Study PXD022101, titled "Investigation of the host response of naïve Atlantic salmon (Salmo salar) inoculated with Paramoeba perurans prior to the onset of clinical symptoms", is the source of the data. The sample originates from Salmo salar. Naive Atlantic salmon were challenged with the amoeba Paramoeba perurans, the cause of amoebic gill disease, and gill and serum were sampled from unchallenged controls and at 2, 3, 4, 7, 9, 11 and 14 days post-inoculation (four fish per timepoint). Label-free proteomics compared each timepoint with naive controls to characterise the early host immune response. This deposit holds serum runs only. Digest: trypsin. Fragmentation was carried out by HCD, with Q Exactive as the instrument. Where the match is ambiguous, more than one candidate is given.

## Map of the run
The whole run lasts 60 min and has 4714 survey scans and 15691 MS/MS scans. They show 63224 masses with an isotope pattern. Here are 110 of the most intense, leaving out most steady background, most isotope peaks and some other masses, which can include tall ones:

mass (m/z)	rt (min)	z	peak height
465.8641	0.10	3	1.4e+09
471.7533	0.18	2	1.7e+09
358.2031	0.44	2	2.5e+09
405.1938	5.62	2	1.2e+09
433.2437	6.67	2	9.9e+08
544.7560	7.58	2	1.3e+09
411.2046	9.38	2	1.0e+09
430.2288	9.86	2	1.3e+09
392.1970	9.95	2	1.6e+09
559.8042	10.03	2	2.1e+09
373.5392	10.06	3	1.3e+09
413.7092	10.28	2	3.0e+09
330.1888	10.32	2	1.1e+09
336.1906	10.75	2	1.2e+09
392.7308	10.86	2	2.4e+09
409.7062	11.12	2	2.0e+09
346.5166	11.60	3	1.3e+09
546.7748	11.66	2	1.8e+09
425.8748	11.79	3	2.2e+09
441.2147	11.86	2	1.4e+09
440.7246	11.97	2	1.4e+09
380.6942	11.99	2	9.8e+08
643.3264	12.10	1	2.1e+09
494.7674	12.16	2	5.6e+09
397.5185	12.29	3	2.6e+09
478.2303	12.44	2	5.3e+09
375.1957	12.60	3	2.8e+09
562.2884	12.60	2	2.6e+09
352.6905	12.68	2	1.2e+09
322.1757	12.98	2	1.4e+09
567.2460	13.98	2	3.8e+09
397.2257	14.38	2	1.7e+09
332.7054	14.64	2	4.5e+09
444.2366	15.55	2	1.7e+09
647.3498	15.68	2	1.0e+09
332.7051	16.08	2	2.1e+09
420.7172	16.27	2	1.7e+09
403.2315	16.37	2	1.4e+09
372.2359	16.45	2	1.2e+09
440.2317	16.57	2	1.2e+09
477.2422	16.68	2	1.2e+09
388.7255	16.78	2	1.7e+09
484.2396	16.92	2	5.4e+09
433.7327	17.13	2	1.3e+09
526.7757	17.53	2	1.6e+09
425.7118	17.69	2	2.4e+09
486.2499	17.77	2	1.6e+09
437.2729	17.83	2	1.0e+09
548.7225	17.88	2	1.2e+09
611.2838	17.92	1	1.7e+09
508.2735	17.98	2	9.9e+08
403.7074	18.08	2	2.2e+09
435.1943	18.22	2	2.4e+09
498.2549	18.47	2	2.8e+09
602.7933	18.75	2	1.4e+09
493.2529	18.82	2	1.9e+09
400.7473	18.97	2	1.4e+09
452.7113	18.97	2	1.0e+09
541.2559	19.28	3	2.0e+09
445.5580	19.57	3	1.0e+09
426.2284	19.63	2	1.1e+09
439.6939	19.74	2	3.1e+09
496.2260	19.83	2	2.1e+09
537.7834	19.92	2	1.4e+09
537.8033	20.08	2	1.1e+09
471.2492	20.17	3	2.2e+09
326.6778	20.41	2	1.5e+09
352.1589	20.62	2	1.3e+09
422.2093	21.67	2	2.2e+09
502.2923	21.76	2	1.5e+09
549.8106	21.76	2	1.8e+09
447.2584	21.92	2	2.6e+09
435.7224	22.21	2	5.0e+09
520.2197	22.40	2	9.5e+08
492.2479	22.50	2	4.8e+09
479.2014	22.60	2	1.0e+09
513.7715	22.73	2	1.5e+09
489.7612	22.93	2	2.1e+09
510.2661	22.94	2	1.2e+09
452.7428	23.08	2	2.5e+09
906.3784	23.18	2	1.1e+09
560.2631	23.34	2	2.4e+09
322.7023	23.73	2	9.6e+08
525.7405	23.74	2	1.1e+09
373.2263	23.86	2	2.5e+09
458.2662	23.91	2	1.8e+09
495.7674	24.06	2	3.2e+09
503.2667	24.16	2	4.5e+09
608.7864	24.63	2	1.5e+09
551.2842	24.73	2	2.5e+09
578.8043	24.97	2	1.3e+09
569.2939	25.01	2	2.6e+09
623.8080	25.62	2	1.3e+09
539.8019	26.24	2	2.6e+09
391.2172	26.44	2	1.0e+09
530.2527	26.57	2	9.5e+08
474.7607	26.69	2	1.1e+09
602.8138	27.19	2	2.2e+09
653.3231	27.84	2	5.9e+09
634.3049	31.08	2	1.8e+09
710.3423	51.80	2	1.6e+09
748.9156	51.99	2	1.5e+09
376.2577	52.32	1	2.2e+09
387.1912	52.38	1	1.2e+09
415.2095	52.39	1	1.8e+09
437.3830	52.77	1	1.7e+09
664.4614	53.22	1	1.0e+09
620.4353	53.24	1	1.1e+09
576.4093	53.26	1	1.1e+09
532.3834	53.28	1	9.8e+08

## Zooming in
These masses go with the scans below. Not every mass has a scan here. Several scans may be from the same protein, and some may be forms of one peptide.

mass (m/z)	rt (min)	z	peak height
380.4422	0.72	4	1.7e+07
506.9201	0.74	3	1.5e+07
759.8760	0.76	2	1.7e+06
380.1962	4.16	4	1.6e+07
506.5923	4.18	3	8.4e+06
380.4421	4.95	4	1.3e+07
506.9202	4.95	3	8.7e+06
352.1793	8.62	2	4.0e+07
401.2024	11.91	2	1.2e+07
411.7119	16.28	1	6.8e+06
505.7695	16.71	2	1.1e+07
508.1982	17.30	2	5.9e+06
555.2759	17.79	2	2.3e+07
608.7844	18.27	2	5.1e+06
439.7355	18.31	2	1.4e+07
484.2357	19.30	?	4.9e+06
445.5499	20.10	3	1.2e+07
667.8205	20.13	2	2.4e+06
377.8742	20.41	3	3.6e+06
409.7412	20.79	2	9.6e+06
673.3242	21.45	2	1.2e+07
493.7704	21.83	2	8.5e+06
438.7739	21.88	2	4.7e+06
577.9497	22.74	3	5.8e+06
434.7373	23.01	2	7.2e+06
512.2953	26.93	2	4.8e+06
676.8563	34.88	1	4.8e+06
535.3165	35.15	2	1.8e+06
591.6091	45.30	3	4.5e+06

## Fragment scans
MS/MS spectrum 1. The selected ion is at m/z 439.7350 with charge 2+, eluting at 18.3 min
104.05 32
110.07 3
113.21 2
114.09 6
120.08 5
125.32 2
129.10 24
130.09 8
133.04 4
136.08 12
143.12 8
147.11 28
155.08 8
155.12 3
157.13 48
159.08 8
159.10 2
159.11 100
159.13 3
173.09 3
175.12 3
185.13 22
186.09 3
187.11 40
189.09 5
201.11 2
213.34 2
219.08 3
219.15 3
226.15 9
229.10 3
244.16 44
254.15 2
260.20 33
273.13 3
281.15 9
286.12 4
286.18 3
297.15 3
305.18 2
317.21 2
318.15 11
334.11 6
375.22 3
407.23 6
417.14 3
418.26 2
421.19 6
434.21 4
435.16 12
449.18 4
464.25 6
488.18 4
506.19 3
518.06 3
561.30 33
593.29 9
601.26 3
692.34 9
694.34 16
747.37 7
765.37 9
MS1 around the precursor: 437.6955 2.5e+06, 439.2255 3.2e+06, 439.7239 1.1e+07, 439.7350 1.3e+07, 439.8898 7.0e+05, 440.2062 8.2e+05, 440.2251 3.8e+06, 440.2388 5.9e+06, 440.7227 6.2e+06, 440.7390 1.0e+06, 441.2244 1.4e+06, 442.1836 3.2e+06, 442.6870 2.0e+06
Matched peaks:
147.11	y1 +K
260.20	y2 +I
375.22	y3 +D
593.29	y5 +SM
297.15	y5^2
694.34	y6 +T
765.37	y7 +A
185.13	b2 +LA
286.18	b3 +T
129.10	y1-H2O
130.09	y1-NH3
747.37	y7-H2O
601.26	b6-H2O
157.13	a2
334.11	internal SMD
104.05	M immonium
Potential peptides:
* LATSMDIK, 0.99
Source protein: Complement C4-B (LOC106581002, A0A1S3NRS7)
Probably co-isolated: SVMPGYPK/2 at m/z 439.72, with b2 187.11, y2 244.16, b3 318.15, y3 407.23, y4 464.25, y5 561.30, y6 692.34

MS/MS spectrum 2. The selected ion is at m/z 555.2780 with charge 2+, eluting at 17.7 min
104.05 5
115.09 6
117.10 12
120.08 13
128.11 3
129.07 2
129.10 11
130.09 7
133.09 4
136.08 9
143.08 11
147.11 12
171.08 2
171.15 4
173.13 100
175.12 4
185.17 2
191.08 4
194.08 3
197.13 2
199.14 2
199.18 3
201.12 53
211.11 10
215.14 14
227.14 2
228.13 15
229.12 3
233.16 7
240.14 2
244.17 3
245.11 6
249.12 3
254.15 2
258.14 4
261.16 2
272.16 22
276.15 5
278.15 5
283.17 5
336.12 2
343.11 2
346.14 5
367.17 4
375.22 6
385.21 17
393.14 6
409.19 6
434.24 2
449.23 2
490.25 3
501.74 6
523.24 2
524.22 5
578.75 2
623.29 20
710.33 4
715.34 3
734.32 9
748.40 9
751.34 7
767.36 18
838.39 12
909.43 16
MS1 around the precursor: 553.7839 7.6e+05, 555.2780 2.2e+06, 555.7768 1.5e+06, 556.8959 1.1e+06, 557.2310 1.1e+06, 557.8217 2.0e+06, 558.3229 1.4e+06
Matched peaks:
147.11	y1 +K
276.15	y2 +E
375.22	y3 +V
490.25	y4 +D
710.33	y6 +GY
767.36	y7 +G
838.39	y8 +A
909.43	y9 +A
201.12	b2 +SL
272.16	b3 +A
129.10	y1-H2O
130.09	y1-NH3
258.14	y2-H2O
254.15	b3-H2O
173.13	a2
244.17	a3
115.09	internal AA-CO
129.07	internal AG
143.08	internal AA
211.11	internal VE-H2O
229.12	internal VE
336.12	internal GYD
393.14	internal GGYD
136.08	Y immonium
Potential peptides:
* SLAAGGYDVEK, 0.99
Source protein: Histone H1-like (LOC123725480, A0ABM3CL54)

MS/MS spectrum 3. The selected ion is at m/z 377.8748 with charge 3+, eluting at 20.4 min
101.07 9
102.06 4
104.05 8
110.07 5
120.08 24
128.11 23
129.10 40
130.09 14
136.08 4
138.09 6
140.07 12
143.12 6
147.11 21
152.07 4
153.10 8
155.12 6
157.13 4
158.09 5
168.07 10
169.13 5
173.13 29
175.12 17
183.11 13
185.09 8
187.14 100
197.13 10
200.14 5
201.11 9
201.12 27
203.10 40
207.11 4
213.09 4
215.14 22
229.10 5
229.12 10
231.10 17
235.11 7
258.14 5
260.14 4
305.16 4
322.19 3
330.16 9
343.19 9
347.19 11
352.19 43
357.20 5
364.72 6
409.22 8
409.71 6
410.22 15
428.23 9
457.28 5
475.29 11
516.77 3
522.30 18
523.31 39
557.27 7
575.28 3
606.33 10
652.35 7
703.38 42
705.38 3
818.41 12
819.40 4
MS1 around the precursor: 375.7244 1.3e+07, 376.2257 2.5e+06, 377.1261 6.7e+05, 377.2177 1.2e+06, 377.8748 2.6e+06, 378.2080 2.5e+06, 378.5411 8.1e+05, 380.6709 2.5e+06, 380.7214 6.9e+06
Matched peaks:
147.11	y1 +K
347.19	y3 +AE
475.29	y4 +K
606.33	y5 +M
703.38	y6 +P
352.19	y6^2
818.41	y7 +D
409.71	y7^2
516.77	y9^2 +TL
201.12	b2 +VT
129.10	y1-H2O
130.09	y1-NH3
258.14	y2-H2O
330.16	y3-NH3
457.28	y4-H2O
343.19	y6-H2O^2
183.11	b2-H2O
173.13	a2
357.20	internal PMK
428.23	internal PMKA
557.27	internal PMKAE
102.06	E immonium
104.05	M immonium
Potential peptides:
* VTLDPMKAEK, 0.99
Source protein: protein-glutamine gamma-glutamyltransferase (F13A, C0H9Z9)

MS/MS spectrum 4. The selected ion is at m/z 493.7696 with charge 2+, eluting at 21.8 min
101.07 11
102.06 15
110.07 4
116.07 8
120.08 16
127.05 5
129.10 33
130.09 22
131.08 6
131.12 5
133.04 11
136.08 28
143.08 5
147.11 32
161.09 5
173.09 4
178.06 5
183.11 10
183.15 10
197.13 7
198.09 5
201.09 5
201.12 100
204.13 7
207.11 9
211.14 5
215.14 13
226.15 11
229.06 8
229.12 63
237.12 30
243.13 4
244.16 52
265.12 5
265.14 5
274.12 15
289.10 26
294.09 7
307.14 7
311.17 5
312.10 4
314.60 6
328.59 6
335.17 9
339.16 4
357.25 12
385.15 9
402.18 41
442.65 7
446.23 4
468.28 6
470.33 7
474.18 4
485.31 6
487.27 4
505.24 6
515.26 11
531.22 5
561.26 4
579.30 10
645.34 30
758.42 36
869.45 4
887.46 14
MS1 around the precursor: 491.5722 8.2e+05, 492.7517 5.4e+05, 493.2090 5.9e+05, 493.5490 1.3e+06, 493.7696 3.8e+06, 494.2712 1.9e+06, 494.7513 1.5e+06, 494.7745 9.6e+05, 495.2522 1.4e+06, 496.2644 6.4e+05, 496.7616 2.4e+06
Matched peaks:
147.11	y1 +K
244.16	y2 +P
357.25	y3 +L
485.31	y4 +Q
645.34	y5 +C[+57.0215]
758.42	y6 +I
887.46	y7 +E
229.12	b2 +VE
129.10	y1-H2O
130.09	y1-NH3
226.15	y2-H2O
468.28	y4-NH3
869.45	y7-H2O
201.12	a2
183.15	internal LP-CO
211.14	internal LP
215.14	internal EI-CO
243.13	internal EI
274.12	internal IC[+57.0215]
289.10	internal C[+57.0215]Q
402.18	internal IC[+57.0215]Q
515.26	internal IC[+57.0215]QL
531.22	internal EIC[+57.0215]Q
101.07	Q immonium
102.06	E immonium
133.04	C(cam) immonium
Potential peptides:
* VEIC[+57.0215]QLPK, 0.99
Source protein: Collagen alpha-3(VI) chain isoform X2 (LOC106581666, A0ABM3DNF4)

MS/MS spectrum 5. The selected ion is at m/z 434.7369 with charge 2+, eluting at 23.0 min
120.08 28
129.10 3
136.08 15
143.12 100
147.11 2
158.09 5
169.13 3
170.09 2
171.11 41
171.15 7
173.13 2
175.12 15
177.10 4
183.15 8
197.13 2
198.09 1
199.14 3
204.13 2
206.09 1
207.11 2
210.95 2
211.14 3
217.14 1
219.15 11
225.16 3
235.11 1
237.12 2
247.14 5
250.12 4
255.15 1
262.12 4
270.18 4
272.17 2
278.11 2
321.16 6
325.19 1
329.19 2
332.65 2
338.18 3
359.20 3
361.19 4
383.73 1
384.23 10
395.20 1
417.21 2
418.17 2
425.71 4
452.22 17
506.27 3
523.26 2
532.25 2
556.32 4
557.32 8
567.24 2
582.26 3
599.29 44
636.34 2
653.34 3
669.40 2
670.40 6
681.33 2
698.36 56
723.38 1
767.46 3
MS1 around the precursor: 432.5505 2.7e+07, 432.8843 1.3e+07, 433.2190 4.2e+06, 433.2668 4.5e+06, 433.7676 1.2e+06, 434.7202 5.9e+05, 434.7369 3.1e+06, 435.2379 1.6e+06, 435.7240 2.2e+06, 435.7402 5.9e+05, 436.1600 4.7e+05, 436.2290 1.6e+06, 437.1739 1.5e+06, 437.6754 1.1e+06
Matched peaks:
175.12	y1 +R
338.18	y2 +Y
452.22	y3 +N
599.29	y4 +F
698.36	y5 +V
171.11	b2 +AV
270.18	b3 +V
158.09	y1-NH3
321.16	y2-NH3
582.26	y4-NH3
681.33	y5-NH3
143.12	a2
171.15	internal VV-CO
199.14	internal VV
219.15	internal VF-CO
247.14	internal VF
250.12	internal NY-CO
262.12	internal FN
278.11	internal NY
361.19	internal VFN
120.08	F immonium
136.08	Y immonium
Potential peptides:
* AVVFNYR, 0.99
Source protein: a variant or close relative of Complement C4-B (LOC106581002, A0A1S3NRS7)

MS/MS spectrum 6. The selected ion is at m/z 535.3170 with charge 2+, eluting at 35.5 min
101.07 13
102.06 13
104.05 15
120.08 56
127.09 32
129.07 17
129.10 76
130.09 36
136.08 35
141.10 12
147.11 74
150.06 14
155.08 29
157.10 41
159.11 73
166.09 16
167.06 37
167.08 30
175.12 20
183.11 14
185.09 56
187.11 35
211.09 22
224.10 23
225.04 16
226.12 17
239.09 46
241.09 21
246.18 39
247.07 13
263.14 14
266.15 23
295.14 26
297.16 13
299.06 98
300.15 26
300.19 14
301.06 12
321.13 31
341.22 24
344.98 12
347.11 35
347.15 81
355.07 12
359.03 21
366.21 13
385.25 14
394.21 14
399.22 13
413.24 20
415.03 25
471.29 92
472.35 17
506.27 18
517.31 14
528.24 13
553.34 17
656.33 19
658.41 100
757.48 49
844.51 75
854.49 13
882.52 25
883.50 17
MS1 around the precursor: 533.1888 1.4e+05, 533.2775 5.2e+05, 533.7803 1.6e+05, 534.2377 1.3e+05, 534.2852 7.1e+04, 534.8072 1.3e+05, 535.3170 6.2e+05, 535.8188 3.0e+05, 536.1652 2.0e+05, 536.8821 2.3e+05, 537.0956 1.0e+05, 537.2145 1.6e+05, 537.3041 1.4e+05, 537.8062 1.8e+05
Matched peaks:
147.11	y1 +K
246.18	y2 +V
472.35	y4 +LI
658.41	y6 +GE
757.48	y7 +V
844.51	y8 +S
471.29	y9^2 +P
129.07	b2 +AG
226.12	b3 +P
129.10	y1-H2O
130.09	y1-NH3
295.14	b4-H2O
394.21	b5-H2O
101.07	a2
300.15	internal GEL
399.22	internal VGEL
413.24	internal GELI
102.06	E immonium
Potential peptides:
* AGPSVGELIVK, 0.99
Source protein: Histone H1-like (LOC123725480, A0ABM3CL54)

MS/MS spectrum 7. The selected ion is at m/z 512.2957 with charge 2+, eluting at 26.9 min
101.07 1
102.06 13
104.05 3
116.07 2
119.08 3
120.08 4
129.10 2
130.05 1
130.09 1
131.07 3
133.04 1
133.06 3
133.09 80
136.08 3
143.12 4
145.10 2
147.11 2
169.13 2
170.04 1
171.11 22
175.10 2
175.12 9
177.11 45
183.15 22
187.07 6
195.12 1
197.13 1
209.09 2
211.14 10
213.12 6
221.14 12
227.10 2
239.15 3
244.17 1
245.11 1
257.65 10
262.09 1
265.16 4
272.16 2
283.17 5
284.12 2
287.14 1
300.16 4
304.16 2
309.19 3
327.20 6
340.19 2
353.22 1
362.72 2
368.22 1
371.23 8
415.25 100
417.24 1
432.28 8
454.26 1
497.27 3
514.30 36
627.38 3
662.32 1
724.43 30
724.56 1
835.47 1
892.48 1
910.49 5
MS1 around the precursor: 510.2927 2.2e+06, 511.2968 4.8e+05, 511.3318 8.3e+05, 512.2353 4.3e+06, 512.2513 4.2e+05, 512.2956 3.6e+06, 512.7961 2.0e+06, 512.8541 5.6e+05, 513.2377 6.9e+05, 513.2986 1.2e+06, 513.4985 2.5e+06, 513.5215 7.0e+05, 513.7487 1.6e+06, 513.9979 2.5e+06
Matched peaks:
175.12	y1 +R
304.16	y2 +E
417.24	y3 +I
514.30	y4 +P
257.65	y4^2
627.38	y5 +I
724.43	y6 +P
362.72	y6^2
910.49	y8 +GE
171.11	b2 +LG
300.16	b3 +E
287.14	y2-NH3
497.27	y4-NH3
835.47	y7-H2O
892.48	y8-H2O
143.12	a2
272.16	a3
284.12	internal GEP
340.19	internal EPI
102.06	E immonium
Potential peptides:
* LGEPIPIER, 0.99
Source protein: Fumarylacetoacetase (LOC106562592, A0ABM3CFV4)

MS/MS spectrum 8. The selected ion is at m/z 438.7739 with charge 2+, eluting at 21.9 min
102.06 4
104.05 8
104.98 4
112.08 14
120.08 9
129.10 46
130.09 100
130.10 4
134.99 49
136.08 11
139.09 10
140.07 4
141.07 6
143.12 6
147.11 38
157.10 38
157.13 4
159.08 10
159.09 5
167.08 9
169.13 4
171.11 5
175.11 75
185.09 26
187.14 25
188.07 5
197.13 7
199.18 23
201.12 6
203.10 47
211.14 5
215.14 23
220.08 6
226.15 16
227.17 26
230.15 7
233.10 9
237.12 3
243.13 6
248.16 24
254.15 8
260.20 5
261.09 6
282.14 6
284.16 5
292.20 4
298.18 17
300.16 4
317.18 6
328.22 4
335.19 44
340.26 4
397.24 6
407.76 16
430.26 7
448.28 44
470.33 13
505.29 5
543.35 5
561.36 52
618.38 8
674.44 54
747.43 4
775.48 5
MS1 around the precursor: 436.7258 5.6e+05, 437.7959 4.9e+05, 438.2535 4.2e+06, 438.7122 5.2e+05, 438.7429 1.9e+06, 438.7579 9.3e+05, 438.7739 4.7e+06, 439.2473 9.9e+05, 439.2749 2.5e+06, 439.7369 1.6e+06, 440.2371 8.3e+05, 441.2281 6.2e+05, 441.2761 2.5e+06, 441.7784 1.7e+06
Matched peaks:
147.11	y1 +K
248.16	y2 +T
335.19	y3 +S
448.28	y4 +L
561.36	y5 +L
674.44	y6 +I
203.10	b2 +TT
129.10	y1-H2O
130.09	y1-NH3
230.15	y2-H2O
317.18	y3-H2O
430.26	y4-H2O
543.35	y5-H2O
185.09	b2-H2O
298.18	b3-H2O
175.11	a2
187.14	internal TI-CO
197.13	internal TI-H2O
199.18	internal IL-CO
201.12	internal LS
215.14	internal TI
227.17	internal IL
328.22	internal TIL
340.26	internal ILL
Potential peptides:
* TTILLSTK, 0.99
Source protein: a variant or close relative of Complement C4-B (LOC106581002, A0A1S3NRS7)

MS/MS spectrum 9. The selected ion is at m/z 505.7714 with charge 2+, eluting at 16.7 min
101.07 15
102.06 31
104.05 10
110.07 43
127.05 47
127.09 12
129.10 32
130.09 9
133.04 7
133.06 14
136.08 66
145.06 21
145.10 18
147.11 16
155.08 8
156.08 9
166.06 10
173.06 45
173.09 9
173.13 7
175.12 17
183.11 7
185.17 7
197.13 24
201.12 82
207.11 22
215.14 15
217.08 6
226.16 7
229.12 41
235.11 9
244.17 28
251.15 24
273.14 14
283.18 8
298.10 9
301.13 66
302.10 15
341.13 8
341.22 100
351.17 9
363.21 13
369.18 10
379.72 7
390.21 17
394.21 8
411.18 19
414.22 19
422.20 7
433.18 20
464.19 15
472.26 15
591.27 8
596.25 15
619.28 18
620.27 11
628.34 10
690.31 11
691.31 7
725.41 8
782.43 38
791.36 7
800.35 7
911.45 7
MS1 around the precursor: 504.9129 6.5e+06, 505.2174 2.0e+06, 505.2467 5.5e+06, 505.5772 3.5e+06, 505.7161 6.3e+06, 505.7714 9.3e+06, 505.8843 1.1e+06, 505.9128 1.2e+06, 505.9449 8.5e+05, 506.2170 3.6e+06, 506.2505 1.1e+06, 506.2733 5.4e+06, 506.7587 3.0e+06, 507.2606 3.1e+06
Matched peaks:
147.11	y1 +K
244.17	y2 +P
341.22	y3 +P
472.26	y4 +M
628.34	y6 +GV
725.41	y7 +P
363.21	y7^2
782.43	y8 +G
229.12	b2 +VE
129.10	y1-H2O
130.09	y1-NH3
226.16	y2-H2O
422.20	b5-H2O
201.12	a2
102.06	E immonium
104.05	M immonium
Potential peptides:
* VEGPGVMPPK, 0.99
Source protein: protein-glutamine gamma-glutamyltransferase (F13A, C0H9Z9)
Probably co-isolated: LHC[+57.0215]PTLTADNSQR/3 at m/z 504.91, with y1 175.12, b2 251.15, y3 390.21, b3 411.18, y5 619.28, y6 690.31

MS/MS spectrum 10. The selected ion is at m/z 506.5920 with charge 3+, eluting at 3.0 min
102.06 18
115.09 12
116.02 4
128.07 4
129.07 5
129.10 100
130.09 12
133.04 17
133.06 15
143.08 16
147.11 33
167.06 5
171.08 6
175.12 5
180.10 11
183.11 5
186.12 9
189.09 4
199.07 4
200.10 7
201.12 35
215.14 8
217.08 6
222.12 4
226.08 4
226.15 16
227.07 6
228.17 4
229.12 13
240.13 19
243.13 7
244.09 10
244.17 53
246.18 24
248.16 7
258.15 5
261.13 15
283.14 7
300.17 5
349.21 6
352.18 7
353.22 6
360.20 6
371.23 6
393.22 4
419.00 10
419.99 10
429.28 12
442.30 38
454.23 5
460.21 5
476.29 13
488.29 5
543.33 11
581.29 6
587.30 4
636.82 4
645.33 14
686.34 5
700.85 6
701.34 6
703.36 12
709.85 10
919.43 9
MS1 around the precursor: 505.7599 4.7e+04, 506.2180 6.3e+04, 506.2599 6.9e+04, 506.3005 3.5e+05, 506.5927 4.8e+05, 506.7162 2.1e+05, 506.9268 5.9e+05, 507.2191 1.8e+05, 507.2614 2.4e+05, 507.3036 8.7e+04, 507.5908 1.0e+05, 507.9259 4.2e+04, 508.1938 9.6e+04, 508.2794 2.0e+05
Matched peaks:
147.11	y1 +K
244.17	y2 +P
429.28	y4 +GK
543.33	y5 +N
703.36	y6 +C[+57.0215]
352.18	y6^2
919.43	y8 +SE
581.29	y10^2 +LE
645.33	y11^2 +K
709.85	y12^2 +E
229.12	b2 +VE
300.17	b5^2 +KLE
686.34	b12^2
129.10	y1-H2O
130.09	y1-NH3
226.15	y2-H2O
636.82	y11-NH3^2
700.85	y12-H2O^2
701.34	y12-NH3^2
201.12	a2
353.22	internal EKL-H2O
371.23	internal EKL
102.06	E immonium
133.04	C(cam) immonium
Potential peptides:
* VEKLESEC[+57.0215]NGKPK, 0.99
Source protein: Cerebellin-2 (LOC123727253, A0ABM3CYA5)

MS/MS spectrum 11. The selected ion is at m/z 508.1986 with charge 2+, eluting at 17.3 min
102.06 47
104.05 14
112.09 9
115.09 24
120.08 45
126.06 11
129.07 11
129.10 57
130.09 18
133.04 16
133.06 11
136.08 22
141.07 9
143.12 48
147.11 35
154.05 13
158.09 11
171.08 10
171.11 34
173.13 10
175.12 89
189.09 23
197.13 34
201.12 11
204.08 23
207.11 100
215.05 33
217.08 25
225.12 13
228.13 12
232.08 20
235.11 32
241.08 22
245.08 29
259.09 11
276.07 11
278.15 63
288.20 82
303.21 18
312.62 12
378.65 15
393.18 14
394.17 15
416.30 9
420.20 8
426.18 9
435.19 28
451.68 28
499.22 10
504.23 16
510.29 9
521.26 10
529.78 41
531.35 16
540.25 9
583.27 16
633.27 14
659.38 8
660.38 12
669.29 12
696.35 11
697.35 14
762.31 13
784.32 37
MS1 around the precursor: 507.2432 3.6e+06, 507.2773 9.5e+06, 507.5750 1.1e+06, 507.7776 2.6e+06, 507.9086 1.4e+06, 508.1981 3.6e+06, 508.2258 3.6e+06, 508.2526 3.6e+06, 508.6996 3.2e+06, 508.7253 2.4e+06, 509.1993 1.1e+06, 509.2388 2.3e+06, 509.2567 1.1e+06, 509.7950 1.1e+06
Matched peaks:
147.11	y1 +K
278.15	y2 +M
393.18	y3 +D
540.25	y4 +F
669.29	y5 +E
784.32	y6 +D
232.08	b2 +AC[+57.0215]
129.10	y1-H2O
130.09	y1-NH3
204.08	a2
102.06	E immonium
104.05	M immonium
120.08	F immonium
133.04	C(cam) immonium
Potential peptides:
* AC[+57.0215]DEFDMK, 0.95
Source protein: Complement C4-B (LOC106581002, A0A1S3NRS7)

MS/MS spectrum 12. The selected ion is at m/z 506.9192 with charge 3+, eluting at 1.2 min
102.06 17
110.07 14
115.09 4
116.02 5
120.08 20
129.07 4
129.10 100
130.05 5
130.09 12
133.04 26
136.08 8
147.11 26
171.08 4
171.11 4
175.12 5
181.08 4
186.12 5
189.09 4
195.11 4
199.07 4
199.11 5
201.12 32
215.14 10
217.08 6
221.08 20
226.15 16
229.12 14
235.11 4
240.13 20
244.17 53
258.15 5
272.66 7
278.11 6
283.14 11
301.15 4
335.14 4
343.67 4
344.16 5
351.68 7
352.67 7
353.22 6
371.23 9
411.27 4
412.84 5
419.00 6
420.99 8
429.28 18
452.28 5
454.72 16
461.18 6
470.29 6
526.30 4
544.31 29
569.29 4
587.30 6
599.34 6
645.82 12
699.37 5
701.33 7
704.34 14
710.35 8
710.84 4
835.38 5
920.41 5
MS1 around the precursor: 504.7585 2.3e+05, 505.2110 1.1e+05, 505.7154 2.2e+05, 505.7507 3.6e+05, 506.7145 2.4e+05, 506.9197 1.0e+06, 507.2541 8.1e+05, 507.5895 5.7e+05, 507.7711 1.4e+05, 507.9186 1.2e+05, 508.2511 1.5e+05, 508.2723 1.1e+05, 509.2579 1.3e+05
Relative to scan 10, this peptide measures about 0.98 Da heavier. Recurring here: scan 10's b2, y1, y2 and y4. Moved by the same mass, divided by the ion's charge: that scan's y5 to 544.31, y6 to 704.34, y6^2 to 352.67, y8 to 920.41, y11^2 to 645.82.
Matched peaks:
147.11	y1 +K
244.17	y2 +P
429.28	y4 +GK
215.14	y4^2
544.31	y5 +N[+0.9840]
272.66	y5^2
704.34	y6 +C[+57.0215]
352.67	y6^2
920.41	y8 +SE
645.82	y11^2 +KLE
710.35	y12^2 +E
229.12	b2 +VE
470.29	b4 +KL
599.34	b5 +E
129.10	y1-H2O
130.09	y1-NH3
226.15	y2-H2O
411.27	y4-H2O
344.16	y6-NH3^2
701.33	y12-H2O^2
452.28	b4-H2O
201.12	a2
301.15	internal N[+0.9840]GK
353.22	internal EKL-H2O
371.23	internal EKL
461.18	internal C[+57.0215]N[+0.9840]GK
102.06	E immonium
133.04	C(cam) immonium
Potential peptides:
* VEKLESEC[+57.0215]N[+0.9840]GKPK, 0.99
Source protein: Cerebellin-2 (LOC123727253, A0ABM3CYA5)

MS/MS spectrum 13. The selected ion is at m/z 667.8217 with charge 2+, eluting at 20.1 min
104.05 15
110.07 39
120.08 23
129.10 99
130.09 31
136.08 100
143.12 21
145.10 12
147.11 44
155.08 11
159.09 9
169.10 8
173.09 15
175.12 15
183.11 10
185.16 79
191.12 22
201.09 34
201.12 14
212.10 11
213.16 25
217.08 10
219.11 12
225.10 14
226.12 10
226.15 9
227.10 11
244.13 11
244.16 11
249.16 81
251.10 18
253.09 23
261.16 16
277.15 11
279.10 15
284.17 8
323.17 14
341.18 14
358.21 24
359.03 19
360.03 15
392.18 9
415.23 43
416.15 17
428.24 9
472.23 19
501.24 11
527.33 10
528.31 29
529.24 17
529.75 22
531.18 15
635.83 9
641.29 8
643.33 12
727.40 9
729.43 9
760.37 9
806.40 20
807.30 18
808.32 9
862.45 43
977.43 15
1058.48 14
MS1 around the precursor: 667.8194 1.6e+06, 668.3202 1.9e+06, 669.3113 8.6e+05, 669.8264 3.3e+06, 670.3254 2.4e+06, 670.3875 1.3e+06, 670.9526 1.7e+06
Matched peaks:
147.11	y1 +K
261.16	y2 +N
358.21	y3 +P
415.23	y4 +G
528.31	y5 +I
643.33	y6 +D
806.40	y7 +Y
472.23	y8^2 +H
1058.48	y9 +D
529.75	y9^2
277.15	b2 +YI
392.18	b3 +D
529.24	b4 +H
977.43	b8
129.10	y1-H2O
130.09	y1-NH3
244.13	y2-NH3
341.18	y3-NH3
249.16	a2
501.24	a4
155.08	internal GP
212.10	internal PN
225.10	internal DH-CO
251.10	internal YD-CO
253.09	internal DH
279.10	internal YD
416.15	internal DHY
531.18	internal DHYD
110.07	H immonium
136.08	Y immonium
Potential peptides:
* YIDHYDIGPNK, 0.99
Source protein: a variant or close relative of Complement C4-B (LOC106581002, A0A1S3NRS7)

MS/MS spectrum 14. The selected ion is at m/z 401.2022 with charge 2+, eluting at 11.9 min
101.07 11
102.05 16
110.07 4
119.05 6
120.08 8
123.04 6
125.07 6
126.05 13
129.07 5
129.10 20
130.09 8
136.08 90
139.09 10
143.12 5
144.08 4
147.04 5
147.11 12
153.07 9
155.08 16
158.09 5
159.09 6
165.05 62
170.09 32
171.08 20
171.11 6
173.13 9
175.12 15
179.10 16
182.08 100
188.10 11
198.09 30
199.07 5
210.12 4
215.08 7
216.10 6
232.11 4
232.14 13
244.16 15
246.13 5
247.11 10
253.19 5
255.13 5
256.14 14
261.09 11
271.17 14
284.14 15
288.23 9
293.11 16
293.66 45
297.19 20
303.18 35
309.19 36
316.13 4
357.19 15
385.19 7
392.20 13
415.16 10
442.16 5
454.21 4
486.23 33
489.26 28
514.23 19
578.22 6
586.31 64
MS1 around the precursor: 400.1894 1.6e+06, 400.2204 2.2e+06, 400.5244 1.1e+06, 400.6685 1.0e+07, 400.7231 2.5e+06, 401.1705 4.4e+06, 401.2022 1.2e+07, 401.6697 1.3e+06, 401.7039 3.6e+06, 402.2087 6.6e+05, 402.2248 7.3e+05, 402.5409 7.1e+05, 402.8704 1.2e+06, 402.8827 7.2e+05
Matched peaks:
175.12	y1 +R
232.14	y2 +G
303.18	y3 +A
489.26	y4 +W
586.31	y5 +P
293.66	y5^2
216.10	b2 +QS
158.09	y1-NH3
198.09	b2-H2O
199.07	b2-NH3
101.07	a1
188.10	a2
392.20	prec-H2O^2
159.09	W immonium
Potential peptides:
* QSPWAGR, 0.99
Source protein: protein-glutamine gamma-glutamyltransferase (F13A, C0H9Z9)

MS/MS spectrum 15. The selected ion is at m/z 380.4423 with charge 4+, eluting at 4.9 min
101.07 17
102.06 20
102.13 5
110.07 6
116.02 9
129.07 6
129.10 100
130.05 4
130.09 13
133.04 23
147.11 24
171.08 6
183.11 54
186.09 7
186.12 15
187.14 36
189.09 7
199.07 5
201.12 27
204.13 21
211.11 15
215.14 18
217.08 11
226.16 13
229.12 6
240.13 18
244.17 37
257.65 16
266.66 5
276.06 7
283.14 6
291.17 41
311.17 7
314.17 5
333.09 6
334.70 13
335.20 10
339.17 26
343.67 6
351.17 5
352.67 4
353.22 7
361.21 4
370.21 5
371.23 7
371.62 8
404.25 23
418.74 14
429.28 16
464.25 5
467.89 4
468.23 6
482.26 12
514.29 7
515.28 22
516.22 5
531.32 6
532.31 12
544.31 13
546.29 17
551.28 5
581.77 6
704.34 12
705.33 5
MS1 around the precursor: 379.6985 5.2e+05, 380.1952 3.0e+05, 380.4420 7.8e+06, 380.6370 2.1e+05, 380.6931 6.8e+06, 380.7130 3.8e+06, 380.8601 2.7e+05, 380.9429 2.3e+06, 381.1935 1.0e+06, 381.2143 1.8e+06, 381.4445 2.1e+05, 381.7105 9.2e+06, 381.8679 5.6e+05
The same neutral mass as scan 12, at another charge, but 4 min later. The peaks in common include scan 12's b2, y1, y2, y4, y4^2, y5, y6 and y6^2.
Matched peaks:
147.11	y1 +K
244.17	y2 +P
429.28	y4 +GK
215.14	y4^2
544.31	y5 +N[+0.9840]
704.34	y6 +C[+57.0215]
352.67	y6^2
581.77	y10^2
229.12	b2 +VE
129.10	y1-H2O
130.09	y1-NH3
226.16	y2-H2O
516.22	y9-H2O^2
211.11	b2-H2O
291.17	b5-H2O^2
201.12	a2
333.09	internal C[+57.0215]N[+0.9840]G
353.22	internal EKL-H2O
371.23	internal EKL
102.06	E immonium
133.04	C(cam) immonium
Potential peptides:
* VEKLESEC[+57.0215]N[+0.9840]GKPK, 0.99
Source protein: Cerebellin-2 (LOC123727253, A0ABM3CYA5)

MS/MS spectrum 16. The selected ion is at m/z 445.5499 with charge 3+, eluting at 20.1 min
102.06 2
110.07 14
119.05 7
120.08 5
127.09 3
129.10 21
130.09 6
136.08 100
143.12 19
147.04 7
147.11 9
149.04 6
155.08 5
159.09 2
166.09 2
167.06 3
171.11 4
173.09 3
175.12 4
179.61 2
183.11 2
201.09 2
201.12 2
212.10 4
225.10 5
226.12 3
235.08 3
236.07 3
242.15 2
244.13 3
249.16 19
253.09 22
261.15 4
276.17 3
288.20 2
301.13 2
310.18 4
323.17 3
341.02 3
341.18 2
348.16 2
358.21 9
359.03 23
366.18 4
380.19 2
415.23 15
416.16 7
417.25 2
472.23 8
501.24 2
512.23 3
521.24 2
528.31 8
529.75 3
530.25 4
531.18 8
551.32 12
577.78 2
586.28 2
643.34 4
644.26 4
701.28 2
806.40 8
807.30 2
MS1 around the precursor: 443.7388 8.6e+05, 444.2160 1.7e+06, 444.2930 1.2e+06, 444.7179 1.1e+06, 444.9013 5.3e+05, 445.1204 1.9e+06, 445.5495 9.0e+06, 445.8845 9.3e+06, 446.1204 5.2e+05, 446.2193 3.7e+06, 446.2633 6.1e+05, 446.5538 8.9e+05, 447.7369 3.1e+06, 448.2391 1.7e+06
The same neutral mass as scan 13, at another charge and at about the same time. Shared peaks include scan 13's y2, y3, y4, y5, y6, y7, y8^2 and y9^2.
Matched peaks:
147.11	y1 +K
261.15	y2 +N
358.21	y3 +P
179.61	y3^2
415.23	y4 +G
528.31	y5 +I
643.34	y6 +D
806.40	y7 +Y
472.23	y8^2 +H
529.75	y9^2 +D
129.10	y1-H2O
130.09	y1-NH3
244.13	y2-NH3
341.18	y3-NH3
249.16	a2
127.09	internal GP-CO
143.12	internal IG-CO
155.08	internal GP
171.11	internal IG
212.10	internal PN
225.10	internal DH-CO
253.09	internal DH
301.13	internal HY
366.18	internal IDH
416.16	internal DHY
531.18	internal DHYD
110.07	H immonium
136.08	Y immonium
530.25	y9^2 M+1
Potential peptides:
* YIDHYDIGPNK, 0.99
Source protein: a variant or close relative of Complement C4-B (LOC106581002, A0A1S3NRS7)

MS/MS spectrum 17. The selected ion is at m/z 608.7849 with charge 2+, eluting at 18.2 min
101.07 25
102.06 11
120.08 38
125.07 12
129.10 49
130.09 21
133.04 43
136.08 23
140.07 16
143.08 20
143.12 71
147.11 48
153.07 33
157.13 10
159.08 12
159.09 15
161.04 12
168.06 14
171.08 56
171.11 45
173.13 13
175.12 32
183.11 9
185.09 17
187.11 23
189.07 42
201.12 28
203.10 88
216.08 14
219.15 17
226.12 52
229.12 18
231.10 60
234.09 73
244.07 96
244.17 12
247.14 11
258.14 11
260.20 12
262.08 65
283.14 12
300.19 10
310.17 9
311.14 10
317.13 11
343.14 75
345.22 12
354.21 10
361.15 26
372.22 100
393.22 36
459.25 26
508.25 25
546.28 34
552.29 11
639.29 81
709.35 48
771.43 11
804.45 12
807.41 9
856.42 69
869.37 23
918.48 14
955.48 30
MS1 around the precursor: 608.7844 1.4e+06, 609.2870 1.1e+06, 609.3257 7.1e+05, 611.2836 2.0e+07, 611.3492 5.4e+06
Matched peaks:
147.11	y1 +K
372.22	y3 +PQ
459.25	y4 +S
546.28	y5 +S
709.35	y6 +Y
856.42	y7 +F
955.48	y8 +V
262.08	b2 +C[+57.0215]T
361.15	b3 +V
129.10	y1-H2O
130.09	y1-NH3
258.14	y2-NH3
354.21	y3-H2O
244.07	b2-H2O
343.14	b3-H2O
133.04	a1
234.09	a2
173.13	internal TV-CO
183.11	internal TV-H2O
185.09	internal SP
201.12	internal TV
219.15	internal VF-CO
226.12	internal PQ
247.14	internal VF
283.14	internal FY-CO
311.14	internal FY
101.07	Q immonium
120.08	F immonium
136.08	Y immonium
Potential peptides:
* C[+57.0215]TVFYSSPQK, 0.99
Source protein: a variant or close relative of Complement C4-B (LOC106581002, A0A1S3NRS7)

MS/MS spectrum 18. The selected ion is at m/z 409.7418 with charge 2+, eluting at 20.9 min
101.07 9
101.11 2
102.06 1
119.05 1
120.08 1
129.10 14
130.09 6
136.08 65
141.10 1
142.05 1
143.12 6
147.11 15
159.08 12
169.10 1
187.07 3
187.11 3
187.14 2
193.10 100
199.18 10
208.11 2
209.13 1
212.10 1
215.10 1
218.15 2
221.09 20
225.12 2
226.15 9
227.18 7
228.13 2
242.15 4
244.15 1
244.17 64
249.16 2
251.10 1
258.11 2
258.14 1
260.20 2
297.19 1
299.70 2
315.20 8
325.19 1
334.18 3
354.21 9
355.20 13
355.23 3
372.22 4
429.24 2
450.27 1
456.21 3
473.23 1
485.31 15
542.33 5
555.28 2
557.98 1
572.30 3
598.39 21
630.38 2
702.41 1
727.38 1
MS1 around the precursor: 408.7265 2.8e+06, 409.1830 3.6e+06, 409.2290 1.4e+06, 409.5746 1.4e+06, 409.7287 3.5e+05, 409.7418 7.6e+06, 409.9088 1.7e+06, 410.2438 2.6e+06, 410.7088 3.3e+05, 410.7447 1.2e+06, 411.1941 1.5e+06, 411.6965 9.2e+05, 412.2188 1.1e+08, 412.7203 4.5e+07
Matched peaks:
147.11	y1 +K
244.17	y2 +P
372.22	y3 +Q
485.31	y4 +L
598.39	y5 +L
299.70	y5^2
221.09	b2 +GY
334.18	b3 +L
129.10	y1-H2O
130.09	y1-NH3
226.15	y2-H2O
354.21	y3-H2O
355.20	y3-NH3
193.10	a2
199.18	internal LL-CO
227.18	internal LL
242.15	internal LQ
355.23	internal LLQ
101.07	Q immonium
101.11	K immonium
136.08	Y immonium
Potential peptides:
* GYLLQPK, 0.98
Source protein: Histone H1 (H1, B9EMW6)
Probably co-isolated: KETNVLLNPAK/3 at m/z 409.57, with y2 218.15, b2 258.14, y3 315.20, y4 429.24, y5 542.33, b5 572.30

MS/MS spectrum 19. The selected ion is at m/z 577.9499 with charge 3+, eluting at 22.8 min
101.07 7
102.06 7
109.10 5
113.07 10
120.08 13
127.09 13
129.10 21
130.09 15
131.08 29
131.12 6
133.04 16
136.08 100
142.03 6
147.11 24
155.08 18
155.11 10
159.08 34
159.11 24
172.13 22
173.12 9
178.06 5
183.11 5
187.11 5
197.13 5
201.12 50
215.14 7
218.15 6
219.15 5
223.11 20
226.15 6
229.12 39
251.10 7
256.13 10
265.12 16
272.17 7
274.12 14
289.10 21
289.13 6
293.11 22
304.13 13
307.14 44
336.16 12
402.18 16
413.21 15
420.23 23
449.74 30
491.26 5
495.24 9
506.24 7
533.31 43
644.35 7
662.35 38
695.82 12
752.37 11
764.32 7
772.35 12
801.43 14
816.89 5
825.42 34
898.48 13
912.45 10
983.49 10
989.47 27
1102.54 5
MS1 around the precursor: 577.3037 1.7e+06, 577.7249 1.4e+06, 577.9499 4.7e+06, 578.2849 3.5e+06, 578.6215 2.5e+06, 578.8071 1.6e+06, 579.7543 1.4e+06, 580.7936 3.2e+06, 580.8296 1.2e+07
Against scan 4, this peptide measures about 745.30 Da heavier. Recurring here: scan 4's b2 and y1. Shifted by that mass: scan 4's y2 to 989.47 (y9 here), y3 to 1102.54 (y10 here).
Matched peaks:
147.11	y1 +K
218.15	y2 +A
506.24	y5 +GAC[+57.0215]
764.32	y7 +EE
989.47	y9 +PK
495.24	y9^2
1102.54	y10 +L
695.82	y12^2 +C[+57.0215]Q
752.37	y13^2 +I
816.89	y14^2 +E
229.12	b2 +VE
129.10	y1-H2O
130.09	y1-NH3
201.12	a2
289.10	internal GAC[+57.0215]
402.18	internal IC[+57.0215]Q
101.07	Q immonium
102.06	E immonium
133.04	C(cam) immonium
Potential peptides:
* VEIC[+57.0215]QLPKEEGAC[+57.0215]AK, 0.99
Source protein: Collagen alpha-3(VI) chain isoform X2 (LOC106581666, A0ABM3DNF4)

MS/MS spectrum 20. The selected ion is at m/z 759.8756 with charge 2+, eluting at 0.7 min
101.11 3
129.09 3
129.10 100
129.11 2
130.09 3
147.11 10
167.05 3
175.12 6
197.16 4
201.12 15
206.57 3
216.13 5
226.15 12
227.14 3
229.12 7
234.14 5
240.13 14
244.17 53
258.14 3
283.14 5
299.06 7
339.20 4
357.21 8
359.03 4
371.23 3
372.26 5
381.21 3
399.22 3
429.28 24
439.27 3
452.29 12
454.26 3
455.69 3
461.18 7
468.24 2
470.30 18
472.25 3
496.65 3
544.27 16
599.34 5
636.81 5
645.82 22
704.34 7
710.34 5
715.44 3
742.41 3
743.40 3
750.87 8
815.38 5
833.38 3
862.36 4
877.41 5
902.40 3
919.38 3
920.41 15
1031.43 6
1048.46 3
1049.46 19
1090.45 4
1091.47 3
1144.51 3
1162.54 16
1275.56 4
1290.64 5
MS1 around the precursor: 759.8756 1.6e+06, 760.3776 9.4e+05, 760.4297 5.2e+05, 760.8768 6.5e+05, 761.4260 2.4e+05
Same neutral mass as scan 12, in a different charge state and at about the same time. The peaks in common include that scan's b5, y1, y2, y4, y6, y8, y11^2 and y12^2.
Matched peaks:
147.11	y1 +K
244.17	y2 +P
372.26	y3 +K
429.28	y4 +G
704.34	y6 +C[+57.0215]N[+0.9840]
833.38	y7 +E
920.41	y8 +S
1049.46	y9 +E
1162.54	y10 +L
1290.64	y11 +K
645.82	y11^2
710.34	y12^2 +E
229.12	b2 +VE
357.21	b3 +K
470.30	b4 +L
599.34	b5 +E
129.10	y1-H2O
130.09	y1-NH3
226.15	y2-H2O
227.14	y2-NH3
902.40	y8-H2O
636.81	y11-H2O^2
339.20	b3-H2O
452.29	b4-H2O
201.12	a2
750.87	prec-H2O^2
240.13	internal EK-H2O
258.14	internal EK
371.23	internal EKL
461.18	internal C[+57.0215]N[+0.9840]GK
101.11	K immonium
Potential peptides:
* VEKLESEC[+57.0215]N[+0.9840]GKPK, 0.99
Source protein: Cerebellin-2 (LOC123727253, A0ABM3CYA5)

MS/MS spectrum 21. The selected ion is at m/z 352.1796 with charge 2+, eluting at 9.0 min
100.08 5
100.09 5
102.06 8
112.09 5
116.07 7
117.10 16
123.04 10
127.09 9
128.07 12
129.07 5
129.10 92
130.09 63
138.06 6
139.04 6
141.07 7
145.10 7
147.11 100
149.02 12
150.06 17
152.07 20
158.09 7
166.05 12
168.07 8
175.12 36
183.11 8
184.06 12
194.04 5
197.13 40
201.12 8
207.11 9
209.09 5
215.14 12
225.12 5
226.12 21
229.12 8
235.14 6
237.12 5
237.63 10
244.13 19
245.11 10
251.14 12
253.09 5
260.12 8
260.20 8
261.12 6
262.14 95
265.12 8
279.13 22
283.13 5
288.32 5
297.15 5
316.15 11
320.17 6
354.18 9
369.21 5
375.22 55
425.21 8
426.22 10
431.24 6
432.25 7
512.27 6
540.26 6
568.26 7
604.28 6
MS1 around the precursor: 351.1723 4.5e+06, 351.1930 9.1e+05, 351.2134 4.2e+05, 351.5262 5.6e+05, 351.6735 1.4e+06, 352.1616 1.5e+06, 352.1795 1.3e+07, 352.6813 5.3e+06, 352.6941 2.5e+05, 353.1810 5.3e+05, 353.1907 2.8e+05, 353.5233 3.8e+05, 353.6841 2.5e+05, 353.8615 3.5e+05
Matched peaks: no assignments
Potential peptides: no confident match

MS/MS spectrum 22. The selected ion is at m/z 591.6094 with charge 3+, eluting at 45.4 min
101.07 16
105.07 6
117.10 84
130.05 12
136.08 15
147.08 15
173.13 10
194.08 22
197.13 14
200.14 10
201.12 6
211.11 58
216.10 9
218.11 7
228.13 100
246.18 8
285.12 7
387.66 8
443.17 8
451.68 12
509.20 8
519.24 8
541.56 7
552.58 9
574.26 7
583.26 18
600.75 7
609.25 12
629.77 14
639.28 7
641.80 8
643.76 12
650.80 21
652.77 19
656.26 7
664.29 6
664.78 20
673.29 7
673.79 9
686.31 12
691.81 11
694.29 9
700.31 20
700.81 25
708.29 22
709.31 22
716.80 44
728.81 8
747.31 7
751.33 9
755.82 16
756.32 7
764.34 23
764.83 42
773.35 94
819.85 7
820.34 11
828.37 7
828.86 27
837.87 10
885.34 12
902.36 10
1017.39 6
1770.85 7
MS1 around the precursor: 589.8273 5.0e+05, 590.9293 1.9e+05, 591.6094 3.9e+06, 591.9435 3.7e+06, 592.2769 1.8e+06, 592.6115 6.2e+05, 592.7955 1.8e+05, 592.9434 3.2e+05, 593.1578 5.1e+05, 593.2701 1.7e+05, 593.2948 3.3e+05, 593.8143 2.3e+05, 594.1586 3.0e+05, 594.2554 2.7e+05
Matched peaks: no assignments
Potential peptides: no peptide assigned

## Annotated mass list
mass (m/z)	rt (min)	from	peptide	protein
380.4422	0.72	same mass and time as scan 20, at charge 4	VEKLESEC[+57.0215]N[+0.9840]GKPK	Cerebellin-2 (A0ABM3CYA5)
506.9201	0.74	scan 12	VEKLESEC[+57.0215]N[+0.9840]GKPK	Cerebellin-2 (A0ABM3CYA5)
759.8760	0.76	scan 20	VEKLESEC[+57.0215]N[+0.9840]GKPK	Cerebellin-2 (A0ABM3CYA5)
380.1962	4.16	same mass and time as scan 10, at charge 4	VEKLESEC[+57.0215]NGKPK	Cerebellin-2 (A0ABM3CYA5)
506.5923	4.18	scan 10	VEKLESEC[+57.0215]NGKPK	Cerebellin-2 (A0ABM3CYA5)
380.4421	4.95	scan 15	VEKLESEC[+57.0215]N[+0.9840]GKPK	Cerebellin-2 (A0ABM3CYA5)
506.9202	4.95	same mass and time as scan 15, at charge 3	VEKLESEC[+57.0215]N[+0.9840]GKPK	Cerebellin-2 (A0ABM3CYA5)
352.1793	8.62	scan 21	unlabelled	-
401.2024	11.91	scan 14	QSPWAGR	F13A
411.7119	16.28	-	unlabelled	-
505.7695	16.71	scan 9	VEGPGVMPPK	F13A
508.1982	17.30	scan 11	AC[+57.0215]DEFDMK	Complement C4-B (A0A1S3NRS7)
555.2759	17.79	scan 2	SLAAGGYDVEK	Histone H1-like (A0ABM3CL54)
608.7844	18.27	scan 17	C[+57.0215]TVFYSSPQK	a variant or close relative of Complement C4-B (A0A1S3NRS7)
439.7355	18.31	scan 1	LATSMDIK	Complement C4-B (A0A1S3NRS7)
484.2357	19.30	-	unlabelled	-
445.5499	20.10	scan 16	YIDHYDIGPNK	a variant or close relative of Complement C4-B (A0A1S3NRS7)
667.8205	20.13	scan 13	YIDHYDIGPNK	a variant or close relative of Complement C4-B (A0A1S3NRS7)
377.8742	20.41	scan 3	VTLDPMKAEK	F13A
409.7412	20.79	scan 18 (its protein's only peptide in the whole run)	GYLLQPK	Histone H1 (B9EMW6) (rests on one peptide)
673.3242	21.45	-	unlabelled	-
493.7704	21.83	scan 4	VEIC[+57.0215]QLPK	Collagen alpha-3(VI) chain isoform X2 (A0ABM3DNF4)
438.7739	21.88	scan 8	TTILLSTK	a variant or close relative of Complement C4-B (A0A1S3NRS7)
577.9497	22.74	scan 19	VEIC[+57.0215]QLPKEEGAC[+57.0215]AK	Collagen alpha-3(VI) chain isoform X2 (A0ABM3DNF4)
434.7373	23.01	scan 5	AVVFNYR	a variant or close relative of Complement C4-B (A0A1S3NRS7)
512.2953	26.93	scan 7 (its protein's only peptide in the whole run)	LGEPIPIER	Fumarylacetoacetase (A0ABM3CFV4) (rests on one peptide)
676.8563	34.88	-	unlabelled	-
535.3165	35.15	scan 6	AGPSVGELIVK	Histone H1-like (A0ABM3CL54)
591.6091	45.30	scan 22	unlabelled	-

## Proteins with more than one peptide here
- Scans 1, 5, 8, 11, 13, 16 and 17: 6 peptides of Complement C4-B (LOC106581002, A0A1S3NRS7) or of its close relatives.
- Scans 2 and 6: 2 peptides of Histone H1-like (LOC123725480, A0ABM3CL54). These scans cover residues 72-82 and 101-111 of its 251 residues.
- Scans 3, 9 and 14: 3 peptides of protein-glutamine gamma-glutamyltransferase (F13A, C0H9Z9). These scans cover residues 135-141, 580-589 and 672-681 of its 732 residues.
- Scans 4 and 19: 2 peptides of Collagen alpha-3(VI) chain isoform X2 (LOC106581666, A0ABM3DNF4). These scans cover residues 2891-2905 of its 2960 residues.